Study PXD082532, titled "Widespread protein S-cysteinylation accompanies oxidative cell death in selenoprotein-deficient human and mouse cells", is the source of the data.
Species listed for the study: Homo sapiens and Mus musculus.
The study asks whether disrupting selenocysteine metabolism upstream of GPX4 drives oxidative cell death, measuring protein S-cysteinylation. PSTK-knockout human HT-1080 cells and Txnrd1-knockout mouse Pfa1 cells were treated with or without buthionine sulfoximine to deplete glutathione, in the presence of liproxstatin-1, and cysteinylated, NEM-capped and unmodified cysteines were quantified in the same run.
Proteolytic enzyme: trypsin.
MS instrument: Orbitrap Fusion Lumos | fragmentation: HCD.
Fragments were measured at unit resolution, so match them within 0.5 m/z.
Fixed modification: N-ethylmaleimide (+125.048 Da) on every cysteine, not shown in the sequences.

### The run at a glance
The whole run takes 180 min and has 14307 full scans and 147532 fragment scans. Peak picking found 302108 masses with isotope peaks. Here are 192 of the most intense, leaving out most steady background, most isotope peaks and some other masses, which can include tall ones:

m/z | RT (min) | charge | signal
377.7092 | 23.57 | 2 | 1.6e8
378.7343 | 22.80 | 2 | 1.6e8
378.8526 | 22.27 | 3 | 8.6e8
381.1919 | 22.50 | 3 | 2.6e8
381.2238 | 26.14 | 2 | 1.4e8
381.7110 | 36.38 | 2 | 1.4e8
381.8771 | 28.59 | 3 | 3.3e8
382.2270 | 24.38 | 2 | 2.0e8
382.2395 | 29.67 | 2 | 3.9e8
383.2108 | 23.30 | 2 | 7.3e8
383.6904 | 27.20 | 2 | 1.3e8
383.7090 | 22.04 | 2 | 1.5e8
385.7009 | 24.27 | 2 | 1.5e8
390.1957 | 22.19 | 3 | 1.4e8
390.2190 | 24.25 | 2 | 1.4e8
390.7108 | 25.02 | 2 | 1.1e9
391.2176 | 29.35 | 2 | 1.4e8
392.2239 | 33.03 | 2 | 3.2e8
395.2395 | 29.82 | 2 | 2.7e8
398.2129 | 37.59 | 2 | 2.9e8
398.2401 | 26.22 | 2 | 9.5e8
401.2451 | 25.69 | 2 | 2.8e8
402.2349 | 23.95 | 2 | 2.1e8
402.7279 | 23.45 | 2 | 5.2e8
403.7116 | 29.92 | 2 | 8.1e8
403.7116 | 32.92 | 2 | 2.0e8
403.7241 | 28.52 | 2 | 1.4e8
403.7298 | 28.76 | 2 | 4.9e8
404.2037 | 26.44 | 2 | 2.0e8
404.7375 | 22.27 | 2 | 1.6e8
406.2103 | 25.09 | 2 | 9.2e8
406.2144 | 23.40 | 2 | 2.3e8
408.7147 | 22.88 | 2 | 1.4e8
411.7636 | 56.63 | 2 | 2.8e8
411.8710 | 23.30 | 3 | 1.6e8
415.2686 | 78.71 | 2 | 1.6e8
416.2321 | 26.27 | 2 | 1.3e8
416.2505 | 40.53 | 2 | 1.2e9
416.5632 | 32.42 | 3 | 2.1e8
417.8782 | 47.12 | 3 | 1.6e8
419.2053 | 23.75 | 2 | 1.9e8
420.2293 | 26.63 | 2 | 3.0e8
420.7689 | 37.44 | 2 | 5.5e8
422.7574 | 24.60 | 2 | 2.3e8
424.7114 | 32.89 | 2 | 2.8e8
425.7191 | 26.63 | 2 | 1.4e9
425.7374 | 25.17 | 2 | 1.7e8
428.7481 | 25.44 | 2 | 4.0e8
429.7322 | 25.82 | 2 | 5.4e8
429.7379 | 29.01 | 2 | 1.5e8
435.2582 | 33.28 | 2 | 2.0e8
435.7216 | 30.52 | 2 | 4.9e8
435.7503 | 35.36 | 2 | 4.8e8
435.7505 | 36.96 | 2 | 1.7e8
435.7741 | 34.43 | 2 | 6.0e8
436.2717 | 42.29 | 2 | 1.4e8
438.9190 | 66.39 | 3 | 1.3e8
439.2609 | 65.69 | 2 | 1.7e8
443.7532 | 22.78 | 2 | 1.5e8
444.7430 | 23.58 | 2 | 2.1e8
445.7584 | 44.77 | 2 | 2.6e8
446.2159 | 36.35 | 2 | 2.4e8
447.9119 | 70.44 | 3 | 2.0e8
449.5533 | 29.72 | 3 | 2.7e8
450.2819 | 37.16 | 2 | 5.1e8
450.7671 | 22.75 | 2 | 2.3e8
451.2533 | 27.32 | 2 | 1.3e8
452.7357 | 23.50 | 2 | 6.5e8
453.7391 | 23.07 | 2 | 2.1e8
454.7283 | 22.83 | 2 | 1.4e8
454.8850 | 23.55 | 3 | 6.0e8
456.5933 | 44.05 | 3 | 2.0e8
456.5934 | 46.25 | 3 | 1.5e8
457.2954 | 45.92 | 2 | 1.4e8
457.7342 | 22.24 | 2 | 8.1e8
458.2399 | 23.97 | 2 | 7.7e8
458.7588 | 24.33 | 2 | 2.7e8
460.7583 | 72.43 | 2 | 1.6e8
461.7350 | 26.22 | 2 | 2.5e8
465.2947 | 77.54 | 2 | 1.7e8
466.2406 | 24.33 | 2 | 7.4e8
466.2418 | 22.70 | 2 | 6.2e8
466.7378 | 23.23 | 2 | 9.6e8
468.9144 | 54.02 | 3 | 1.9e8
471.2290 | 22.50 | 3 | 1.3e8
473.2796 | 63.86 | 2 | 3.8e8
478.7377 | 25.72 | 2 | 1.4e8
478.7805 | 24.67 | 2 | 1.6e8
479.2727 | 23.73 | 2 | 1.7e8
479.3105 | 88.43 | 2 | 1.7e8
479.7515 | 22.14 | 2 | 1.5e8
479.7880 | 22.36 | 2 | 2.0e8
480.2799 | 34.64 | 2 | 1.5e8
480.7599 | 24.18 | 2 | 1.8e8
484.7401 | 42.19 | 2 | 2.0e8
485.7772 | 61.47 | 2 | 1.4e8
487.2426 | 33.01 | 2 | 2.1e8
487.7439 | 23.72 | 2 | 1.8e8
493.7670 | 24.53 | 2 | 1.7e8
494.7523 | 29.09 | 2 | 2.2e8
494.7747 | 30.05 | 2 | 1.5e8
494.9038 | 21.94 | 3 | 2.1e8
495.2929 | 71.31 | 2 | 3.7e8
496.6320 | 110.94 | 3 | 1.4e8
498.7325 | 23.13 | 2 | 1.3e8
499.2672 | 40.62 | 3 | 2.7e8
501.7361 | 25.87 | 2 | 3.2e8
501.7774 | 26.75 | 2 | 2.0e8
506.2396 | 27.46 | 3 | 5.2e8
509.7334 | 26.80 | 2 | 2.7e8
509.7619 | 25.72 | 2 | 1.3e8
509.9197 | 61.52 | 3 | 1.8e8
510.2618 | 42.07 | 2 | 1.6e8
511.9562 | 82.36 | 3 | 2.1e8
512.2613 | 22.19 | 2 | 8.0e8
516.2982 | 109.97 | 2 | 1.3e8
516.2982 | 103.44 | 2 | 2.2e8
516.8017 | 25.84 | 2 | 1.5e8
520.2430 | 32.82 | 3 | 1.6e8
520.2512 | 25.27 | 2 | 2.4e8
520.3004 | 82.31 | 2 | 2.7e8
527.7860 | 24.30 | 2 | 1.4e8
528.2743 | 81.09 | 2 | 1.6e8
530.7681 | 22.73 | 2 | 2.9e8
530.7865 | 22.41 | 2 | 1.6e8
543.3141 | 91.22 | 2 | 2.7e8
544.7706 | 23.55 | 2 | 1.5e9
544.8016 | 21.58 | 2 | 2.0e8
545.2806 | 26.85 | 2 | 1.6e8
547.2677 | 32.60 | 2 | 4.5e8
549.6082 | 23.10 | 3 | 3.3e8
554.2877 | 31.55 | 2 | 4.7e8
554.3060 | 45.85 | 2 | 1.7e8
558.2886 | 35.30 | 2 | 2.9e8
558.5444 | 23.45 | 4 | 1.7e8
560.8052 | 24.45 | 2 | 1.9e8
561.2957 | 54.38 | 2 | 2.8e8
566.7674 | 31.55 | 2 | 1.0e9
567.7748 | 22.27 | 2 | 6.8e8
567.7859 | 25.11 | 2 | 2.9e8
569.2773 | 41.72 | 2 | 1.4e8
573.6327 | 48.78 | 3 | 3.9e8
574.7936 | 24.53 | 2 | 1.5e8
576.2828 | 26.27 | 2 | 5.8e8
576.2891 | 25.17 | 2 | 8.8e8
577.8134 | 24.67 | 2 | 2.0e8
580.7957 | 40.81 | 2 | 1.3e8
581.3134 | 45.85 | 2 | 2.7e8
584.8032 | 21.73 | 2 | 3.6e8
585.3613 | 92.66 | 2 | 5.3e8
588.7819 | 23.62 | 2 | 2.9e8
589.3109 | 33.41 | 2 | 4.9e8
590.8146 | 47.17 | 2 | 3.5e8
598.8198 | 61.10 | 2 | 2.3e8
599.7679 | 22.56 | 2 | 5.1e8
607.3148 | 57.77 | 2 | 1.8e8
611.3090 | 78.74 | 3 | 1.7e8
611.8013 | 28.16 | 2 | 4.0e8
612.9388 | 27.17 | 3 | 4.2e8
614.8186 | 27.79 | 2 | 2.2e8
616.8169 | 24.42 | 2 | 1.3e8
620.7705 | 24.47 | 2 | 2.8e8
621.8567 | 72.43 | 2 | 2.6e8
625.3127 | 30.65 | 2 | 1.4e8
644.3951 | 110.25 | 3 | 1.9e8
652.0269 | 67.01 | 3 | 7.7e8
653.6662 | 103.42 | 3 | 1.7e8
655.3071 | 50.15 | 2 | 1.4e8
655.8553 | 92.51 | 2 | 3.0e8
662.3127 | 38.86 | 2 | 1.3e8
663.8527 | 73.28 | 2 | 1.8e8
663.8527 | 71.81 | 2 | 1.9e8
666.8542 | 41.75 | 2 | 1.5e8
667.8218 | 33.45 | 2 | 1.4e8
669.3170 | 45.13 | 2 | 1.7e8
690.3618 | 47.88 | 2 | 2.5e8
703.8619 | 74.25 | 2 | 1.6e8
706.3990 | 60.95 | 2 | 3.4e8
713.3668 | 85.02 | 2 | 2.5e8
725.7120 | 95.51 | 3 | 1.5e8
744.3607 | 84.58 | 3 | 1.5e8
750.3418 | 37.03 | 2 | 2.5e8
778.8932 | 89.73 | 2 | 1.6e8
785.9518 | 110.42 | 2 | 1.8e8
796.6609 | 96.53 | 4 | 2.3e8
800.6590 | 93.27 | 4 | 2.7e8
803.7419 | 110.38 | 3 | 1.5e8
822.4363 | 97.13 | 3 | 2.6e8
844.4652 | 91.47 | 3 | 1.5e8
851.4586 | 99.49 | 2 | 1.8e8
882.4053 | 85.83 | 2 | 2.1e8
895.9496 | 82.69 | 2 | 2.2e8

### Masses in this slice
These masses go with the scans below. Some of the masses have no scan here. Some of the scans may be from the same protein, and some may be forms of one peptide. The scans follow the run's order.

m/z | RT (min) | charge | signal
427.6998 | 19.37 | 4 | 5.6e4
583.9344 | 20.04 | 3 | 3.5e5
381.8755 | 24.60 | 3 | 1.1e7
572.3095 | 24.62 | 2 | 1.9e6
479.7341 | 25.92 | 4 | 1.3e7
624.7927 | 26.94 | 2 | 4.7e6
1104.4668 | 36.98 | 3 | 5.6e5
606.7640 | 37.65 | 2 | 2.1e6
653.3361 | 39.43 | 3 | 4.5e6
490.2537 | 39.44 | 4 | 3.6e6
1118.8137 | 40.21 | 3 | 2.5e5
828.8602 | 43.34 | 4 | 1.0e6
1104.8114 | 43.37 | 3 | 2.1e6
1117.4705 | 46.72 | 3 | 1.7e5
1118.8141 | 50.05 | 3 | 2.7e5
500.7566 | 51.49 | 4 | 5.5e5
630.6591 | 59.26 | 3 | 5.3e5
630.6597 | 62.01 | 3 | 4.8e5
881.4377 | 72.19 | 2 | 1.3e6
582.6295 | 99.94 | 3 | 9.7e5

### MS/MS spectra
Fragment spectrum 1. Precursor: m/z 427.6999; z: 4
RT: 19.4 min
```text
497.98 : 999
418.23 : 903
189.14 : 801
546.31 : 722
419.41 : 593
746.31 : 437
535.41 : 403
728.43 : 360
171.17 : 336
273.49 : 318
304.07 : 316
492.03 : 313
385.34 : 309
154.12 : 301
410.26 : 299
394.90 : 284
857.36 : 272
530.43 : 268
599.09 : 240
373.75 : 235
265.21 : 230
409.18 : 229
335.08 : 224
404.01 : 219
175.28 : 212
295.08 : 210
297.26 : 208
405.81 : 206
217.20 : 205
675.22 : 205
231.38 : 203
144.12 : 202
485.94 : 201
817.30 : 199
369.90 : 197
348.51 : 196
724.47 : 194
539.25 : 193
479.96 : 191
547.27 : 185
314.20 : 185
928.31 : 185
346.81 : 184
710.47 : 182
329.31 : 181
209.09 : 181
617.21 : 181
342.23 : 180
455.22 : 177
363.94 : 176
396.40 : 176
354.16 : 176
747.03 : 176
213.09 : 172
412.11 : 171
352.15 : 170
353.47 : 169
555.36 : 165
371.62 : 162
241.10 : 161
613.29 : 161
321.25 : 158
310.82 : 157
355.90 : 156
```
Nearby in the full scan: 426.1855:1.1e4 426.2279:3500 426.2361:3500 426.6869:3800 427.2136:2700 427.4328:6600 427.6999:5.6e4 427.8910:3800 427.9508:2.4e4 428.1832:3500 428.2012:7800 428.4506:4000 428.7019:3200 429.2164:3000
First choice: SEEERTTEAEKNER (confident, 99%)
Source protein: Moesin (MSN, P26038, Homo sapiens)
What each peak is:
- y1, 175.28
- a2, 189.14
- b2, 217.20
- y2, 304.07
- y10+++, 412.11
- y3, 418.23
- y12+++, 497.98
- y9++, 539.25
- y4, 546.31
- y4 13C, 547.27
- b5-H2O, 613.29
- y10++, 617.21
- y5, 675.22
- y6, 746.31

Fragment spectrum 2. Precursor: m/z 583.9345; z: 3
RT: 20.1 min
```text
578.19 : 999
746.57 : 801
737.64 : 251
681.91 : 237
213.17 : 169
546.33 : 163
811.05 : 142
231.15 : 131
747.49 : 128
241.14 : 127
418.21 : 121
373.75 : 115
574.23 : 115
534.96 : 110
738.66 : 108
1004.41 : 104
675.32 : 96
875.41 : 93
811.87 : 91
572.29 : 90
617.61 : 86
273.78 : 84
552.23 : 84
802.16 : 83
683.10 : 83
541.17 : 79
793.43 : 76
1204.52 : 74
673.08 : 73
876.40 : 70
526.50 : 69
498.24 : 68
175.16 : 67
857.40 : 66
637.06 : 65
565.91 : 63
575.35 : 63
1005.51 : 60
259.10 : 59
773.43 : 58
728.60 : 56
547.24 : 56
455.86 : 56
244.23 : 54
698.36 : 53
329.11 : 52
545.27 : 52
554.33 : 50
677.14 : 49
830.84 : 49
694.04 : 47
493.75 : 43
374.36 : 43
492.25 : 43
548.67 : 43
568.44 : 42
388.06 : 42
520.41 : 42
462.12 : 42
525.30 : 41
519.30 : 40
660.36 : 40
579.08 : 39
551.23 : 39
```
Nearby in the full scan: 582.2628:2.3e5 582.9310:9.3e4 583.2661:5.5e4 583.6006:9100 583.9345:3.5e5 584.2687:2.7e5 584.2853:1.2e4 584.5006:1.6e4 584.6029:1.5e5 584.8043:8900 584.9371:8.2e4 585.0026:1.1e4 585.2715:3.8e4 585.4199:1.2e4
Compared with scan 1, this peptide measures about 42.01 Da heavier. Recurring here: that scan's y1, y3, y4, y5 and y10++. Moved by the same mass: that scan's b2 to 259.10.
First choice: (+42.01)-SEEERTTEAEKNER (probable, 90%)
Source protein: Moesin (MSN, P26038, Homo sapiens)
What each peak is:
- y1, 175.16
- a2, 231.15
- b2-H2O, 241.14
- b2, 259.10
- y4++, 273.78
- y6++, 373.75
- b3, 388.06
- y3, 418.21
- b8-H2O++, 493.75
- y4, 546.33
- y4 13C, 547.24
- p-H2O+++, 578.19
- y10++, 617.61
- y5, 675.32
- y11++, 681.91
- y12++, 746.57
- y13++, 811.05
- y7 or b7, 875.41
- b8, 1004.41
- b8 13C, 1005.51
- b10, 1204.52

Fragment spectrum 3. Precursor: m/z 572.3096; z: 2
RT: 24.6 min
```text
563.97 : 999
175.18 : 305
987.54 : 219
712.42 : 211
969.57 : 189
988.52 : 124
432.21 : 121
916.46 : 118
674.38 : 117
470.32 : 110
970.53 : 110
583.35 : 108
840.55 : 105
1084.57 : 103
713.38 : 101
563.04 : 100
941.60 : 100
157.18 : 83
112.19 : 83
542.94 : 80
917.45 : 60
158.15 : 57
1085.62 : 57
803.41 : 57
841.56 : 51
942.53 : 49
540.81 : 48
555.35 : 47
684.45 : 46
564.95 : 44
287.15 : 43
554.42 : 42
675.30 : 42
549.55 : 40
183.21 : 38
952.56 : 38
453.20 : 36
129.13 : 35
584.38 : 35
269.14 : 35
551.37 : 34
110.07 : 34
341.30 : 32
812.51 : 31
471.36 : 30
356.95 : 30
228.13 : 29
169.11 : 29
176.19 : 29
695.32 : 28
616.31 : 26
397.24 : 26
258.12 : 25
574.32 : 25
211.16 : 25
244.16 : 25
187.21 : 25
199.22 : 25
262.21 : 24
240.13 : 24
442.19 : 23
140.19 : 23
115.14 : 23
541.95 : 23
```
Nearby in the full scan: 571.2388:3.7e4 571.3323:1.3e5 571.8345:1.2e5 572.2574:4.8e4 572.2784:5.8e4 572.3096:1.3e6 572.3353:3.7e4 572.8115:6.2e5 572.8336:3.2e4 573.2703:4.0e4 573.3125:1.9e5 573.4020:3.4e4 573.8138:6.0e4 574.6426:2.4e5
First choice: RALELEQER (confident, 99%)
Source protein: Moesin (MSN, P26038, Homo sapiens)
What each peak is:
- a1, 129.13
- y1-H2O, 157.18
- y1, 175.18
- b2-NH3, 211.16
- b2, 228.13
- y2-NH3, 287.15
- b3, 341.30
- y3, 432.21
- b4-NH3, 453.20
- b4, 470.32
- b4 13C, 471.36
- a5, 555.35
- b5, 583.35
- b5 13C, 584.38
- y5, 674.38
- y5 13C, 675.30
- a6, 684.45
- b6-NH3, 695.32
- b6, 712.42
- b6 13C, 713.38
- y6, 803.41
- a7, 812.51
- b7, 840.55
- b7 13C, 841.56
- y7, 916.46
- y7 13C, 917.45
- a8, 941.60
- b8-NH3, 952.56
- b8, 969.57
- y8, 987.54
- y8 13C, 988.52

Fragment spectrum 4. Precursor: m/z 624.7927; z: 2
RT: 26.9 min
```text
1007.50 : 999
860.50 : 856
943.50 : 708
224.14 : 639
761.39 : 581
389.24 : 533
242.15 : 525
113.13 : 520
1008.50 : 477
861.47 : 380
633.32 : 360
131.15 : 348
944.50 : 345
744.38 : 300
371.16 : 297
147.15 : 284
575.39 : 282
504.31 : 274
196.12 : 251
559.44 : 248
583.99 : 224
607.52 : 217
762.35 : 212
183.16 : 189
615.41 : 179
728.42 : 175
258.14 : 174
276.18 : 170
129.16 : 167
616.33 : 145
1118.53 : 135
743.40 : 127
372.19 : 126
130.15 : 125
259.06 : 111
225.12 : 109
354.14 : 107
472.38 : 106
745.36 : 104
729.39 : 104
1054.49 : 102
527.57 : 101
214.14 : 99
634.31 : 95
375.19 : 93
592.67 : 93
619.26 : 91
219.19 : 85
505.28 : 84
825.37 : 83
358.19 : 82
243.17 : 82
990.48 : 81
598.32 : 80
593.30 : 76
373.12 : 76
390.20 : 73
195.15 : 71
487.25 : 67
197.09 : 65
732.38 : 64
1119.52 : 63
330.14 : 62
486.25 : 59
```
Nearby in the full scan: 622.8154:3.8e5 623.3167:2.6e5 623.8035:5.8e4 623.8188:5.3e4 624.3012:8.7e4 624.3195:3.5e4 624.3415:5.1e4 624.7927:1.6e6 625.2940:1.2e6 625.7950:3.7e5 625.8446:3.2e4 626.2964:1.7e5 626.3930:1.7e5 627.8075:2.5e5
First choice: (+42.01)-AQM(+15.99)VQEDLEK (probable, 85%); alternatively other (unlikely, 15%)
Source protein: Moesin (MSN, P26038, Homo sapiens)
What each peak is:
- y1-H2O, 129.16
- y1, 147.15
- a2, 214.14
- b2-H2O, 224.14
- b2, 242.15
- y2-H2O, 258.14
- y2, 276.18
- b3-H2O, 371.16
- y3, 389.24
- y3 13C, 390.20
- y4-H2O, 486.25
- y4-NH3, 487.25
- y4, 504.31
- y4 13C, 505.28
- b5-H2O, 598.32
- y5, 633.32
- y5 13C, 634.31
- b6-NH3, 728.42
- b6-NH3 13C, 729.39
- y6-H2O, 743.40
- y6-NH3, 744.38
- b6, 745.36
- y6, 761.39
- y6 13C, 762.35
- y7, 860.50
- y7 13C, 861.47
- y8-NH3, 990.48
- y8, 1007.50
- y8 13C, 1008.50
- y9-NH3, 1118.53
- y9-NH3 13C, 1119.52

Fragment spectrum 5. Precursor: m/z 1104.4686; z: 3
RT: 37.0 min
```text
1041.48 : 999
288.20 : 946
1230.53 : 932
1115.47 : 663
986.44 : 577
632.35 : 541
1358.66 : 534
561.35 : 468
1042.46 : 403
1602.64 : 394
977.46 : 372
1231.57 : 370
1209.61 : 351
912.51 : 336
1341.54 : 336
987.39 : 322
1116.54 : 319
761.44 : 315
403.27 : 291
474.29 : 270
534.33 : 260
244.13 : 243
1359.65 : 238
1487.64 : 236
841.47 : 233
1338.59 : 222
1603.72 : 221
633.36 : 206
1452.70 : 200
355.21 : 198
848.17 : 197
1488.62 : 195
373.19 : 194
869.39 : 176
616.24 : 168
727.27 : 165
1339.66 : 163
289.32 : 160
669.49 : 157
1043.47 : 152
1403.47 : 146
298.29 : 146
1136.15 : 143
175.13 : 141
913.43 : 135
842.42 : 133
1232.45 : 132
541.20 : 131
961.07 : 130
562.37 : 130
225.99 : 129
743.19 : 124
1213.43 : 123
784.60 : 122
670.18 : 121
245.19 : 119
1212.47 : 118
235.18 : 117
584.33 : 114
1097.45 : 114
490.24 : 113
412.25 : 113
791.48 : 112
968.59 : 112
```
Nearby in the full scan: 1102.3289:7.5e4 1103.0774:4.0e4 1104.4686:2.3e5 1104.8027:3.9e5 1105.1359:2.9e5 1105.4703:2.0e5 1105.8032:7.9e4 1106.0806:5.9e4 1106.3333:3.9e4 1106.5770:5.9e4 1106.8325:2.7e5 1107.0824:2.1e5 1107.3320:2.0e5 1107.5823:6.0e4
First choice: TAM(+15.99)STPHVAEPAENEQDEQDEN(-17.03)GAEASADLR (likely, 70%); alternatively other (unlikely, 30%)
Source protein: Moesin (MSN, P26038, Homo sapiens), if the peptide is right
What each peak is:
- y1, 175.13
- y2, 288.20
- y3, 403.27
- y4, 474.29
- b5-H2O, 490.24
- y5, 561.35
- y5 13C, 562.37
- y6, 632.35
- y6 13C, 633.36
- y7, 761.44
- b15++, 791.48
- b8, 841.47
- b8 13C, 842.42
- b9, 912.51
- b9 13C, 913.43
- b18++, 977.46
- y10, 986.44
- b10 or b19++, 1041.48
- y11-H2O, 1097.45
- y11, 1115.47
- y11 13C, 1116.54
- y21++, 1136.15
- b12, 1209.61
- b22++ or y12-H2O, 1212.47
- y12-NH3, 1213.43
- y12, 1230.53
- y12 13C, 1231.57
- b13, 1338.59
- b13 13C, 1339.66
- y13-NH3, 1341.54
- y13, 1358.66
- y13 13C, 1359.65
- b14, 1452.70
- y14, 1487.64
- y14 13C, 1488.62
- y15, 1602.64
- y15 13C, 1603.72

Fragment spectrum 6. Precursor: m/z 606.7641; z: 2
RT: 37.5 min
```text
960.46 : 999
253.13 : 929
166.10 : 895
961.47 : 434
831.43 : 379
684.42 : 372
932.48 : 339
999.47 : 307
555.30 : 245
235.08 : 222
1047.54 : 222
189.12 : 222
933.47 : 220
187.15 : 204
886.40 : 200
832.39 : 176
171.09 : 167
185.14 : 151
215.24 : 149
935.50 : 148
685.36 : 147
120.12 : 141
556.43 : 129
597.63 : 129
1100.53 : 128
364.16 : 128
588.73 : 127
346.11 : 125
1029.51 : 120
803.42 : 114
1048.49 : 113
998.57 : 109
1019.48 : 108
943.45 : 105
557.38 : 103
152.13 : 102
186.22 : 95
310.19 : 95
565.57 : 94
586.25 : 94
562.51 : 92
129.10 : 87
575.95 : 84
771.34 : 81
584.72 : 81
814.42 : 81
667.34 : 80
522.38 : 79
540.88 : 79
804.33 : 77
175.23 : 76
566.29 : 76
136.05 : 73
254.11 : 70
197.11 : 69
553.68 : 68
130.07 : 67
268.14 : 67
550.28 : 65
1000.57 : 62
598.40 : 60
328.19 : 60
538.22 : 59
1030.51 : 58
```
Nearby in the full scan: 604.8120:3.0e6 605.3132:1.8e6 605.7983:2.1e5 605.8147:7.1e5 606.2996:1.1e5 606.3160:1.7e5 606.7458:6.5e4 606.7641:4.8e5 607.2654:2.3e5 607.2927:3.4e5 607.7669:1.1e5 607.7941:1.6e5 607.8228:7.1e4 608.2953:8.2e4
First choice: (+42.01)-QRIDEFESM(+15.99) (likely, 80%); alternatively other (unlikely, 20%)
Source protein: Moesin (MSN, P26038, Homo sapiens) (or a close relative), if the peptide is right
What each peak is:
- F immonium, 120.12
- y1, 166.10
- b1, 171.09
- y2-H2O, 235.08
- y2, 253.13
- b2-NH3, 310.19
- y3-H2O, 364.16
- b4-NH3, 538.22
- b4, 555.30
- p-H2O++, 597.63
- b5-NH3, 667.34
- b5, 684.42
- b5 13C, 685.36
- a6, 803.42
- b6-NH3, 814.42
- b6, 831.43
- b6 13C, 832.39
- y7, 886.40
- a7, 932.48
- b7-NH3, 943.45
- b7, 960.46
- b7 13C, 961.47
- a8, 1019.48
- b8-H2O, 1029.51
- b8, 1047.54
- b8 13C, 1048.49

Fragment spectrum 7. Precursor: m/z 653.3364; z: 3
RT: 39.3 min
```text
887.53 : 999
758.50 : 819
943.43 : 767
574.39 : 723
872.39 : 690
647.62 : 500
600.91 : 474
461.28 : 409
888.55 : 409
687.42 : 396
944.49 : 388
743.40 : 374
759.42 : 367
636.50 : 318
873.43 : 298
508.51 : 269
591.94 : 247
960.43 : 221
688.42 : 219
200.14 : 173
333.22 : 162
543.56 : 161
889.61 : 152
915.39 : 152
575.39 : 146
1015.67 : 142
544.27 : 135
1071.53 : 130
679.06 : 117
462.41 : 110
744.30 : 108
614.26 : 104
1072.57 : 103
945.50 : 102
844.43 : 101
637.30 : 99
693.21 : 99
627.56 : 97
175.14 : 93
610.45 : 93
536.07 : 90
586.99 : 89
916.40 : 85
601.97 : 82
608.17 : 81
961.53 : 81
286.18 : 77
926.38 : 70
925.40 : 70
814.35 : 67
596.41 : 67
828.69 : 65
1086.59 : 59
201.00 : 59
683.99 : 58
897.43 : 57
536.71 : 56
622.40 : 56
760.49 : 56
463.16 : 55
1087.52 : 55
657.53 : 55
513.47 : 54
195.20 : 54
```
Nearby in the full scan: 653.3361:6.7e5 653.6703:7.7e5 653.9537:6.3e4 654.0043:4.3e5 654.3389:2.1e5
First choice: ERQEAEEAKEALLQASR (confident, 99%)
Source protein: Moesin (MSN, P26038, Homo sapiens)
What each peak is:
- y1, 175.14
- b2, 286.18
- y3, 333.22
- y4, 461.28
- y4 13C, 462.41
- y9++, 508.51
- y10++, 544.27
- y5, 574.39
- y5 13C, 575.39
- b10-H2O++, 591.94
- b5-H2O, 596.41
- b10++, 600.91
- y16+++, 610.45
- b5, 614.26
- b11-H2O++, 627.56
- b11++, 636.50
- p-H2O+++, 647.62
- b12-H2O++, 683.99
- y6, 687.42
- y6 13C, 688.42
- b12++, 693.21
- b6, 743.40
- b6 13C, 744.30
- y7, 758.50
- y7 13C, 759.42
- a7, 844.43
- b7, 872.39
- b7 13C, 873.43
- y8, 887.53
- y8 13C, 888.55
- b8-H2O, 925.40
- b8-NH3, 926.38
- b8, 943.43
- b8 13C, 944.49
- y9, 1015.67
- b9, 1071.53
- b9 13C, 1072.57
- y10, 1086.59

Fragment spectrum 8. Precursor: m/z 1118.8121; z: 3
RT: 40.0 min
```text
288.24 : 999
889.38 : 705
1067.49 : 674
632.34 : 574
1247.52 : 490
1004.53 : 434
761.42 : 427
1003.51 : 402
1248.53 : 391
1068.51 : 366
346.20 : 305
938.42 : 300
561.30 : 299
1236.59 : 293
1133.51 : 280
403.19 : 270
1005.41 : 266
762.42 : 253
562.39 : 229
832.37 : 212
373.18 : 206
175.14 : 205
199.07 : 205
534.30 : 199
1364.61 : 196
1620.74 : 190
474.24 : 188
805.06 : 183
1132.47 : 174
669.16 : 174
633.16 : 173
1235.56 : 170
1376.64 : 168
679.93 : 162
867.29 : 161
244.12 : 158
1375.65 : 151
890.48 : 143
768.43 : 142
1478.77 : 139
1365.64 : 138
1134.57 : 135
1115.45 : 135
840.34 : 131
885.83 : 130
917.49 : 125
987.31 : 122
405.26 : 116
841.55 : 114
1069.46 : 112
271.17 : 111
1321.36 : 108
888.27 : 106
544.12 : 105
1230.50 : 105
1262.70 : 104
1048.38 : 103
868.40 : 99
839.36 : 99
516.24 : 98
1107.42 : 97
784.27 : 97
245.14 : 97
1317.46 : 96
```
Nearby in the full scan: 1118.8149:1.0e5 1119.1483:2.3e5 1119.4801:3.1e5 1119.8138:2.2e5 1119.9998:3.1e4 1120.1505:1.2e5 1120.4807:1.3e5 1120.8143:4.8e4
First choice: (+26.02)-TAM(+15.99)STPHVAEPAENEQDEQDENGAEASADLR (possible, 40%); alternatively other (possible, 60%)
Source protein: Moesin (MSN, P26038, Homo sapiens), if the peptide is right
What each peak is:
- y1, 175.14
- b2, 199.07
- y2-NH3, 271.17
- y2, 288.24
- b3, 346.20
- y3, 403.19
- y4, 474.24
- b5-H2O, 516.24
- b5 or b10++, 534.30
- y5, 561.30
- y6, 632.34
- y6 13C, 633.16
- y7, 761.42
- y7 13C, 762.42
- b7, 768.43
- y8, 832.37
- a8, 839.36
- b8, 867.29
- y9, 889.38
- y9 13C, 890.48
- b9, 938.42
- y10, 1003.51
- b10, 1067.49
- b10 13C, 1068.51
- y11-NH3, 1115.45
- y11, 1132.47
- y12-NH3, 1230.50
- b12, 1235.56
- y12, 1247.52
- y12 13C, 1248.53
- b13, 1364.61
- b13 13C, 1365.64
- y13, 1375.65
- b14, 1478.77

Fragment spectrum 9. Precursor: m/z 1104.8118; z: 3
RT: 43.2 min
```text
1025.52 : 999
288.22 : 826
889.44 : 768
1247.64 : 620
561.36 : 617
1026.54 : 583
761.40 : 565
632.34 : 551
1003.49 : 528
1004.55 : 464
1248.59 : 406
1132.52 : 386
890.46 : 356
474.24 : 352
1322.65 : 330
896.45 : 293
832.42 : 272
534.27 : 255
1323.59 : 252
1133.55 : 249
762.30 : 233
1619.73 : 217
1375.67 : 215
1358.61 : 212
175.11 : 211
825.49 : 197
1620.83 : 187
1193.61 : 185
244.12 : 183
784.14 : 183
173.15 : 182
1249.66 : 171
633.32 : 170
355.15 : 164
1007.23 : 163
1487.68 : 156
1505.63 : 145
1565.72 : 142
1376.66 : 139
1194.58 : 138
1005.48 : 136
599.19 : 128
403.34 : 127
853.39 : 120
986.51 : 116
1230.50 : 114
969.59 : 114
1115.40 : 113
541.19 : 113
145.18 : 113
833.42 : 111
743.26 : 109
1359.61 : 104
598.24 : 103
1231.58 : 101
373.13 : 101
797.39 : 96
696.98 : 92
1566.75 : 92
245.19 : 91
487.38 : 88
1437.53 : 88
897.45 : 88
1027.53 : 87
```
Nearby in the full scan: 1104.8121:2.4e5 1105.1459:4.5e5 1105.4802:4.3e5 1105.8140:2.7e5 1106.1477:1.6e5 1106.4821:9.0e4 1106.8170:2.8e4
First choice: TAMSTPHVAEPAENEQDEQDENGAEASADLR (confident, 99%)
Source protein: Moesin (MSN, P26038, Homo sapiens)
What each peak is:
- b2, 173.15
- y1, 175.11
- y2, 288.22
- b4-H2O, 373.13
- y3, 403.34
- y4, 474.24
- y5, 561.36
- y6, 632.34
- y6 13C, 633.32
- y7, 761.40
- y7 13C, 762.30
- a8, 797.39
- b8, 825.49
- y8, 832.42
- y8 13C, 833.42
- y9, 889.44
- y9 13C, 890.46
- b9, 896.45
- b9 13C, 897.45
- b18++, 969.59
- y10-NH3, 986.51
- y10, 1003.49
- b10, 1025.52
- b10 13C, 1026.54
- y11, 1132.52
- y11 13C, 1133.55
- b12, 1193.61
- b12 13C, 1194.58
- y12-NH3, 1230.50
- y12-NH3 13C, 1231.58
- y12, 1247.64
- y12 13C, 1248.59
- b13, 1322.65
- b13 13C, 1323.59
- y13-NH3, 1358.61
- y13-NH3 13C, 1359.61
- y13, 1375.67
- y14-NH3, 1487.68
- y28++, 1505.63
- b15, 1565.72
- b15 13C, 1566.75
- y15, 1619.73
- y15 13C, 1620.83

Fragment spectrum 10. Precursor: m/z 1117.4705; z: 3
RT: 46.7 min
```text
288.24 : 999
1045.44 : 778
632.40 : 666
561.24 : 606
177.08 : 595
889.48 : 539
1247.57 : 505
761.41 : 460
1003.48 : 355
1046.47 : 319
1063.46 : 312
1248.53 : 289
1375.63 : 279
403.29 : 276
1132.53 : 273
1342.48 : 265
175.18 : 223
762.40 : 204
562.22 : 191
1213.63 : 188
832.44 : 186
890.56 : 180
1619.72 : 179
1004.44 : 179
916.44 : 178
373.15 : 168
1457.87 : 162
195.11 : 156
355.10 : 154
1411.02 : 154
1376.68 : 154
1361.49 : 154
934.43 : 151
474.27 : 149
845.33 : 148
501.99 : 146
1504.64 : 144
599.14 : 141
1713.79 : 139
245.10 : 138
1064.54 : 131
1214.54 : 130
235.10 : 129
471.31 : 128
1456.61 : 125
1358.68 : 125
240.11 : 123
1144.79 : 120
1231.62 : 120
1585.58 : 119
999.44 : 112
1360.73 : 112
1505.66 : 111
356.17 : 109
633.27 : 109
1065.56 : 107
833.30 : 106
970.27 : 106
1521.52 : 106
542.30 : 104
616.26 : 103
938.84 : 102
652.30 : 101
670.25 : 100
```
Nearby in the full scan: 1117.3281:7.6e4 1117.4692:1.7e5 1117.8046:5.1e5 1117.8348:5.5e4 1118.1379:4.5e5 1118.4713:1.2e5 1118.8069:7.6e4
First choice: unassigned

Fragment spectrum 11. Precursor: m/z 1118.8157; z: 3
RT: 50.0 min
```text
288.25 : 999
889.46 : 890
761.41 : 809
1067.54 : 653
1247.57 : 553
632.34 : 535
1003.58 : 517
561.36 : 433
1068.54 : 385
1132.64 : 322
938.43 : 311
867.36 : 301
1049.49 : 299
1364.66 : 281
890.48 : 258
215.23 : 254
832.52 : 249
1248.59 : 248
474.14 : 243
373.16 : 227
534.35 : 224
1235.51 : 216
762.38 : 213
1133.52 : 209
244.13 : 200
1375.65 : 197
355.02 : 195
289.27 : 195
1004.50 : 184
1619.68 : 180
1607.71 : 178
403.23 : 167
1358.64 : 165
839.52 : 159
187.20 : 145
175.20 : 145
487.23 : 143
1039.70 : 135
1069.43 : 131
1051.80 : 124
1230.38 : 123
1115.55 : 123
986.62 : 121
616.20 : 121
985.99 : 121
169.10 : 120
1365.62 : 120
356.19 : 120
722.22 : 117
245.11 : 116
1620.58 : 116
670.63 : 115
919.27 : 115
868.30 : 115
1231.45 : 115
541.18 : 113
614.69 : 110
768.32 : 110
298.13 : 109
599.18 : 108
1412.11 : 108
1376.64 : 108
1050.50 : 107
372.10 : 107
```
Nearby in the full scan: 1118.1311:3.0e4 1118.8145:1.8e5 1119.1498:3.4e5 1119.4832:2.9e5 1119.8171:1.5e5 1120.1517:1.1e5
First choice: not identified

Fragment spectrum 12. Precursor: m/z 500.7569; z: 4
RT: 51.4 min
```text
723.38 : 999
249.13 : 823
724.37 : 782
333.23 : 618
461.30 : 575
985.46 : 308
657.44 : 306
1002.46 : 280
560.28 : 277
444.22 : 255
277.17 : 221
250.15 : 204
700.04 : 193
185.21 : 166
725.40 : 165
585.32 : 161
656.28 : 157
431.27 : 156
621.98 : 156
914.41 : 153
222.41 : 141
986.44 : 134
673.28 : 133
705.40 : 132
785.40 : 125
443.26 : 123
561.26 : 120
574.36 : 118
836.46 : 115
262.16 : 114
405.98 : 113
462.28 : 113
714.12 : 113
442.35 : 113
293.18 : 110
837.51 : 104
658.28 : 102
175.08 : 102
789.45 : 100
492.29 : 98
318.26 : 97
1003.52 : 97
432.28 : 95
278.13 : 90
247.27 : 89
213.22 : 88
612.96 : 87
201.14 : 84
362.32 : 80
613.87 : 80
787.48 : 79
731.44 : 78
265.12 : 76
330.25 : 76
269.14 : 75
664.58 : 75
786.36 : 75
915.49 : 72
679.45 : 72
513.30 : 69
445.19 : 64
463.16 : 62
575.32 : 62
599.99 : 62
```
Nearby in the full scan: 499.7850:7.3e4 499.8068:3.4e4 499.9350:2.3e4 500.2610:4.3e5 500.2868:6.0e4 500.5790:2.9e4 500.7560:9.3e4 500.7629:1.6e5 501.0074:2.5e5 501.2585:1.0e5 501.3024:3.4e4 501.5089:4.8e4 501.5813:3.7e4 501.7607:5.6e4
Relative to scan 7, the neutral mass is about 42.01 Da heavier. The peaks in common include that scan's y1, y3, y4 and y5. Moved by the same mass, divided by the ion's charge: that scan's b5 to 656.28, b6 to 785.40, b7 to 914.41, b8 to 985.46, b10++ to 621.98.
First choice: (+42.01)-ERQEAEEAKEALLQASR (likely, 80%); alternatively other (unlikely, 20%)
Source protein: Moesin (MSN, P26038, Homo sapiens), if the peptide is right
What each peak is:
- y1, 175.08
- y2, 262.16
- b4++, 293.18
- y3, 333.23
- y4-NH3 or y8++, 444.22
- y4, 461.30
- y4 13C, 462.28
- y5, 574.36
- b4, 585.32
- b10-H2O++, 612.96
- b10++, 621.98
- b5, 656.28
- b11++, 657.44
- b12++, 714.12
- b6, 785.40
- b6 13C, 786.36
- b7, 914.41
- b7 13C, 915.49
- b8, 985.46
- b8 13C, 986.44

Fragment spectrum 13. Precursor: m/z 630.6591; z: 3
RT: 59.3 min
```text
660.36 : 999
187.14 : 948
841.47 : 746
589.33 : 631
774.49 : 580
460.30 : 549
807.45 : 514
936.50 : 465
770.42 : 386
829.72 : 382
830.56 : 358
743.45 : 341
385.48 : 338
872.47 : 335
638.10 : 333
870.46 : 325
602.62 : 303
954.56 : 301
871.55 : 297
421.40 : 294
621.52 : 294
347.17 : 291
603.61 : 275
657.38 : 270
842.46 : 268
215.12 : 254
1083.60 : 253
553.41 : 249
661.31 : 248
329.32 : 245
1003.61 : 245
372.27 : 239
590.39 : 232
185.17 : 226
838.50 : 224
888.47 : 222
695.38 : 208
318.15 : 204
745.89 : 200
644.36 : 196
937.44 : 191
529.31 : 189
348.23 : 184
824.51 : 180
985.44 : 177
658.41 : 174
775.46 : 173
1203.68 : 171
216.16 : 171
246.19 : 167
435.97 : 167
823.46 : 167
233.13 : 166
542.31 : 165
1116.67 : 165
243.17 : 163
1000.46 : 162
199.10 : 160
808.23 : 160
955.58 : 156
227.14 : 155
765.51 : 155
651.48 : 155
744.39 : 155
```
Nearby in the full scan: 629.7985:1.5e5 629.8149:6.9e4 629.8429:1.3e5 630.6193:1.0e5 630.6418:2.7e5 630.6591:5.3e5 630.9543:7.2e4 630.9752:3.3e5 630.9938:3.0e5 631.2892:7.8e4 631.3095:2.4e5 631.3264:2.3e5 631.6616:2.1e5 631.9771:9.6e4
First choice: (+42.01)-KTQEQLALEM(+15.99)AELTAR (possible, 60%); alternatively K(+42.01)TQEQLALEM(+15.99)AELTAR (unlikely, 5%); alternatively other (unlikely, 35%)
Too few site-determining ions to place the modification firmly.
Source protein: Moesin (MSN, P26038, Homo sapiens), if the peptide is right
What each peak is (best match):
- y2, 246.19
- b5++, 329.32
- y3, 347.17
- a3, 372.27
- b7++, 421.40
- y4, 460.30
- b4, 529.31
- b9++, 542.31
- y5, 589.33
- y5 13C, 590.39
- b11++, 651.48
- b5, 657.38
- y6, 660.36
- y6 13C, 661.31
- y13++, 745.89
- b6, 770.42
- y7, 807.45
- b7, 841.47
- b7 13C, 842.46
- y8, 936.50
- y8 13C, 937.44
- b8, 954.56
- b8 13C, 955.58
- b9, 1083.60

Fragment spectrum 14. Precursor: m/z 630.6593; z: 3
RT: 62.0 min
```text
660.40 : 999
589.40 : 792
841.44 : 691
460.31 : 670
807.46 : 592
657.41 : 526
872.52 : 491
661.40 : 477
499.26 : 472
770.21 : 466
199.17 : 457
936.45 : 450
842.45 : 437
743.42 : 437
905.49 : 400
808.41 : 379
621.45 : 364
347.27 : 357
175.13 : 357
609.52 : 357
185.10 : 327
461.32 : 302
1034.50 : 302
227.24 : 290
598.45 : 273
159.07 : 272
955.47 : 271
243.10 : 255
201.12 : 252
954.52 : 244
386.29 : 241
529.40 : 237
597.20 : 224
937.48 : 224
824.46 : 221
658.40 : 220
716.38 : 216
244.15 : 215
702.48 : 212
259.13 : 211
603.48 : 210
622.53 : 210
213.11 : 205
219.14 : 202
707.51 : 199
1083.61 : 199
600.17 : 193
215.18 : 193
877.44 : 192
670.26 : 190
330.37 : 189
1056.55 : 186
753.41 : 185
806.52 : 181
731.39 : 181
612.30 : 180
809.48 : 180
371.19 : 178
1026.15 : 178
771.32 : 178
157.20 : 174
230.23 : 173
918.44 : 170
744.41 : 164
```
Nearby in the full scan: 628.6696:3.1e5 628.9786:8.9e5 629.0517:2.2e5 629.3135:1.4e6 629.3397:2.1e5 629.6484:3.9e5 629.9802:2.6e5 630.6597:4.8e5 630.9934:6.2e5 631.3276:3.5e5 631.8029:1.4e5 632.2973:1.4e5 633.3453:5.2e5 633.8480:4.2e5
First choice: unassigned

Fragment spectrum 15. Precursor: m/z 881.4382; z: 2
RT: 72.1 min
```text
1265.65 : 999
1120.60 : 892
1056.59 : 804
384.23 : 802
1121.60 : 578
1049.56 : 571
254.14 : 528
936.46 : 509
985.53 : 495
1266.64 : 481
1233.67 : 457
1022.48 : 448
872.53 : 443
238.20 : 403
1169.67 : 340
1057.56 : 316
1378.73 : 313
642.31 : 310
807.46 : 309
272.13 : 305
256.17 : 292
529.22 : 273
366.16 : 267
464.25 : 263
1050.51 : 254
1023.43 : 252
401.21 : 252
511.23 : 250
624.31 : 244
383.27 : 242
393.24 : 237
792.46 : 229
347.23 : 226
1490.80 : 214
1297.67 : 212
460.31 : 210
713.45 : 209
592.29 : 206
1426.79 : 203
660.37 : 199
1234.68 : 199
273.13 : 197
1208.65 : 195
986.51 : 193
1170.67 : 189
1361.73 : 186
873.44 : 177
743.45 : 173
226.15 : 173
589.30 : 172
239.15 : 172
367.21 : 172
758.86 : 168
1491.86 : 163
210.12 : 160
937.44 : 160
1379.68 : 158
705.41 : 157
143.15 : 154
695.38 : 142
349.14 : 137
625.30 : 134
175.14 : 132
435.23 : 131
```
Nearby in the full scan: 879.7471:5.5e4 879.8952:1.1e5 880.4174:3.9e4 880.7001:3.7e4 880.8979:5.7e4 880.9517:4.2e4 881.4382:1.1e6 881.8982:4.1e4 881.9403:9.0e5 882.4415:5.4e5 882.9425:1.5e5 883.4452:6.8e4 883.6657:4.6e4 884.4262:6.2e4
First choice: (+42.01)-TQEQLALEM(+15.99)AELTAR (possible, 60%); alternatively other (possible, 40%)
Source protein: Moesin (MSN, P26038, Homo sapiens), if the peptide is right
What each peak is:
- y1, 175.14
- b2-H2O, 254.14
- b2, 272.13
- y3, 347.23
- b3-H2O, 383.27
- b3-NH3, 384.23
- b3, 401.21
- y4, 460.31
- b4-H2O, 511.23
- b4, 529.22
- y5, 589.30
- b5-H2O, 624.31
- b5, 642.31
- y6, 660.37
- b6-H2O, 695.38
- b6, 713.45
- y7, 807.46
- p-H2O++, 872.53
- y8, 936.46
- y9, 1049.56
- y9 13C, 1050.51
- y10, 1120.60
- y10 13C, 1121.60
- y11, 1233.67
- y11 13C, 1234.68
- y12, 1361.73
- y13, 1490.80
- y13 13C, 1491.86

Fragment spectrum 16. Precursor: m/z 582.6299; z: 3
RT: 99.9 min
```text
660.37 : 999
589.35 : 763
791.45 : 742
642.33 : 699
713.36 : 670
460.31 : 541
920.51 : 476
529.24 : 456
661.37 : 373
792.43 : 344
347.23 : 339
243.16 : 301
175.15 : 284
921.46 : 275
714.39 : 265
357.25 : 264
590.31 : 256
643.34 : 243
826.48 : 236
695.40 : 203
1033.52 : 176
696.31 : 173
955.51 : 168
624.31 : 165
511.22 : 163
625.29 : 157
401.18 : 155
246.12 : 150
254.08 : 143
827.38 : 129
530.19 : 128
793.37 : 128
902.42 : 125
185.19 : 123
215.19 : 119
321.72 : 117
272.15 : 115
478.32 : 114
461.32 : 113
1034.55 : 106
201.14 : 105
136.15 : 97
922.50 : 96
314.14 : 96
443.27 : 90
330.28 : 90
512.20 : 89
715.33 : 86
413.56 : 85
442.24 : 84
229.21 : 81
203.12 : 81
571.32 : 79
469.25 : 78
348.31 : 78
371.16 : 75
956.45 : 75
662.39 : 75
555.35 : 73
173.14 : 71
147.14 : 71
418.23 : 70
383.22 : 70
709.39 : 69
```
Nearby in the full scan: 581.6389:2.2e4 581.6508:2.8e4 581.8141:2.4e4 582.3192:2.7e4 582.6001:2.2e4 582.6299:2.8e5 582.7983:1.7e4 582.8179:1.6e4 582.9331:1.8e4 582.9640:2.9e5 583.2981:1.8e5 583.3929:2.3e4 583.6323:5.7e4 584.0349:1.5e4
First choice: (+42.01)-TQEQLALEMAELTAR (likely, 80%); alternatively other (unlikely, 20%)
Source protein: Moesin (MSN, P26038, Homo sapiens), if the peptide is right
What each peak is:
- y1, 175.15
- y2, 246.12
- b2-H2O, 254.08
- b2, 272.15
- y3, 347.23
- b3-H2O, 383.22
- b3, 401.18
- y4-NH3, 443.27
- y4, 460.31
- y4 13C, 461.32
- b8-H2O++, 469.25
- b8++, 478.32
- b4-H2O, 511.22
- b4, 529.24
- b4 13C, 530.19
- y5-H2O, 571.32
- y5, 589.35
- y5 13C, 590.31
- b5-H2O, 624.31
- b5, 642.33
- y6, 660.37
- y6 13C, 661.37
- b6-H2O, 695.40
- b6, 713.36
- b6 13C, 714.39
- y7, 791.45
- y7 13C, 792.43
- b7, 826.48
- b7 13C, 827.38
- y8-H2O, 902.42
- y8, 920.51
- y8 13C, 921.46
- b8, 955.51
- b8 13C, 956.45
- y9, 1033.52
- y9 13C, 1034.55

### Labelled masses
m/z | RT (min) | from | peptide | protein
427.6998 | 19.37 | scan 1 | SEEERTTEAEKNER | MSN
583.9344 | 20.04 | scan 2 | (+42.01)-SEEERTTEAEKNER | MSN
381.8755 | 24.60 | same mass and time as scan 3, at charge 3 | RALELEQER | MSN
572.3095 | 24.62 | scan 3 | RALELEQER | MSN
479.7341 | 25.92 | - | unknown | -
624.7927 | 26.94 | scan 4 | (+42.01)-AQM(+15.99)VQEDLEK | MSN
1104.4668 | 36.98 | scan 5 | TAM(+15.99)STPHVAEPAENEQDEQDEN(-17.03)GAEASADLR (uncertain) | MSN, if the peptide is right
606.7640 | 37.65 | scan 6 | (+42.01)-QRIDEFESM(+15.99) (uncertain) | MSN (or a close relative), if the peptide is right
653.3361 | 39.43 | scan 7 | ERQEAEEAKEALLQASR | MSN
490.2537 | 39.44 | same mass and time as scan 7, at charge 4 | ERQEAEEAKEALLQASR | MSN
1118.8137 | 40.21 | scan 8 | (+26.02)-TAM(+15.99)STPHVAEPAENEQDEQDENGAEASADLR (only a guess) | MSN, if the peptide is right
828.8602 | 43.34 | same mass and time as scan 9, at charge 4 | TAMSTPHVAEPAENEQDEQDENGAEASADLR | MSN
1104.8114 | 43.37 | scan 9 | TAMSTPHVAEPAENEQDEQDENGAEASADLR | MSN
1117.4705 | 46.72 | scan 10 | unknown | -
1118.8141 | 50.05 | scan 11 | unknown | -
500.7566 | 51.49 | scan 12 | (+42.01)-ERQEAEEAKEALLQASR (uncertain) | MSN, if the peptide is right
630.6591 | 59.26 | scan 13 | (+42.01)-KTQEQLALEM(+15.99)AELTAR (uncertain) | MSN, if the peptide is right
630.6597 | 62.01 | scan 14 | unknown | -
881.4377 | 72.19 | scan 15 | (+42.01)-TQEQLALEM(+15.99)AELTAR (uncertain) | MSN, if the peptide is right
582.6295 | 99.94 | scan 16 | (+42.01)-TQEQLALEMAELTAR (uncertain) | MSN, if the peptide is right

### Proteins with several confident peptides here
- Scans 1, 2, 3, 4, 7 and 9: 5 peptides of Moesin (MSN, P26038, Homo sapiens). These scans cover residues 371-379, 392-408, 449-458, 465-495 and 504-517 of its 577 residues. Scans 5, 6, 8, 12, 13, 15 and 16 may belong here too.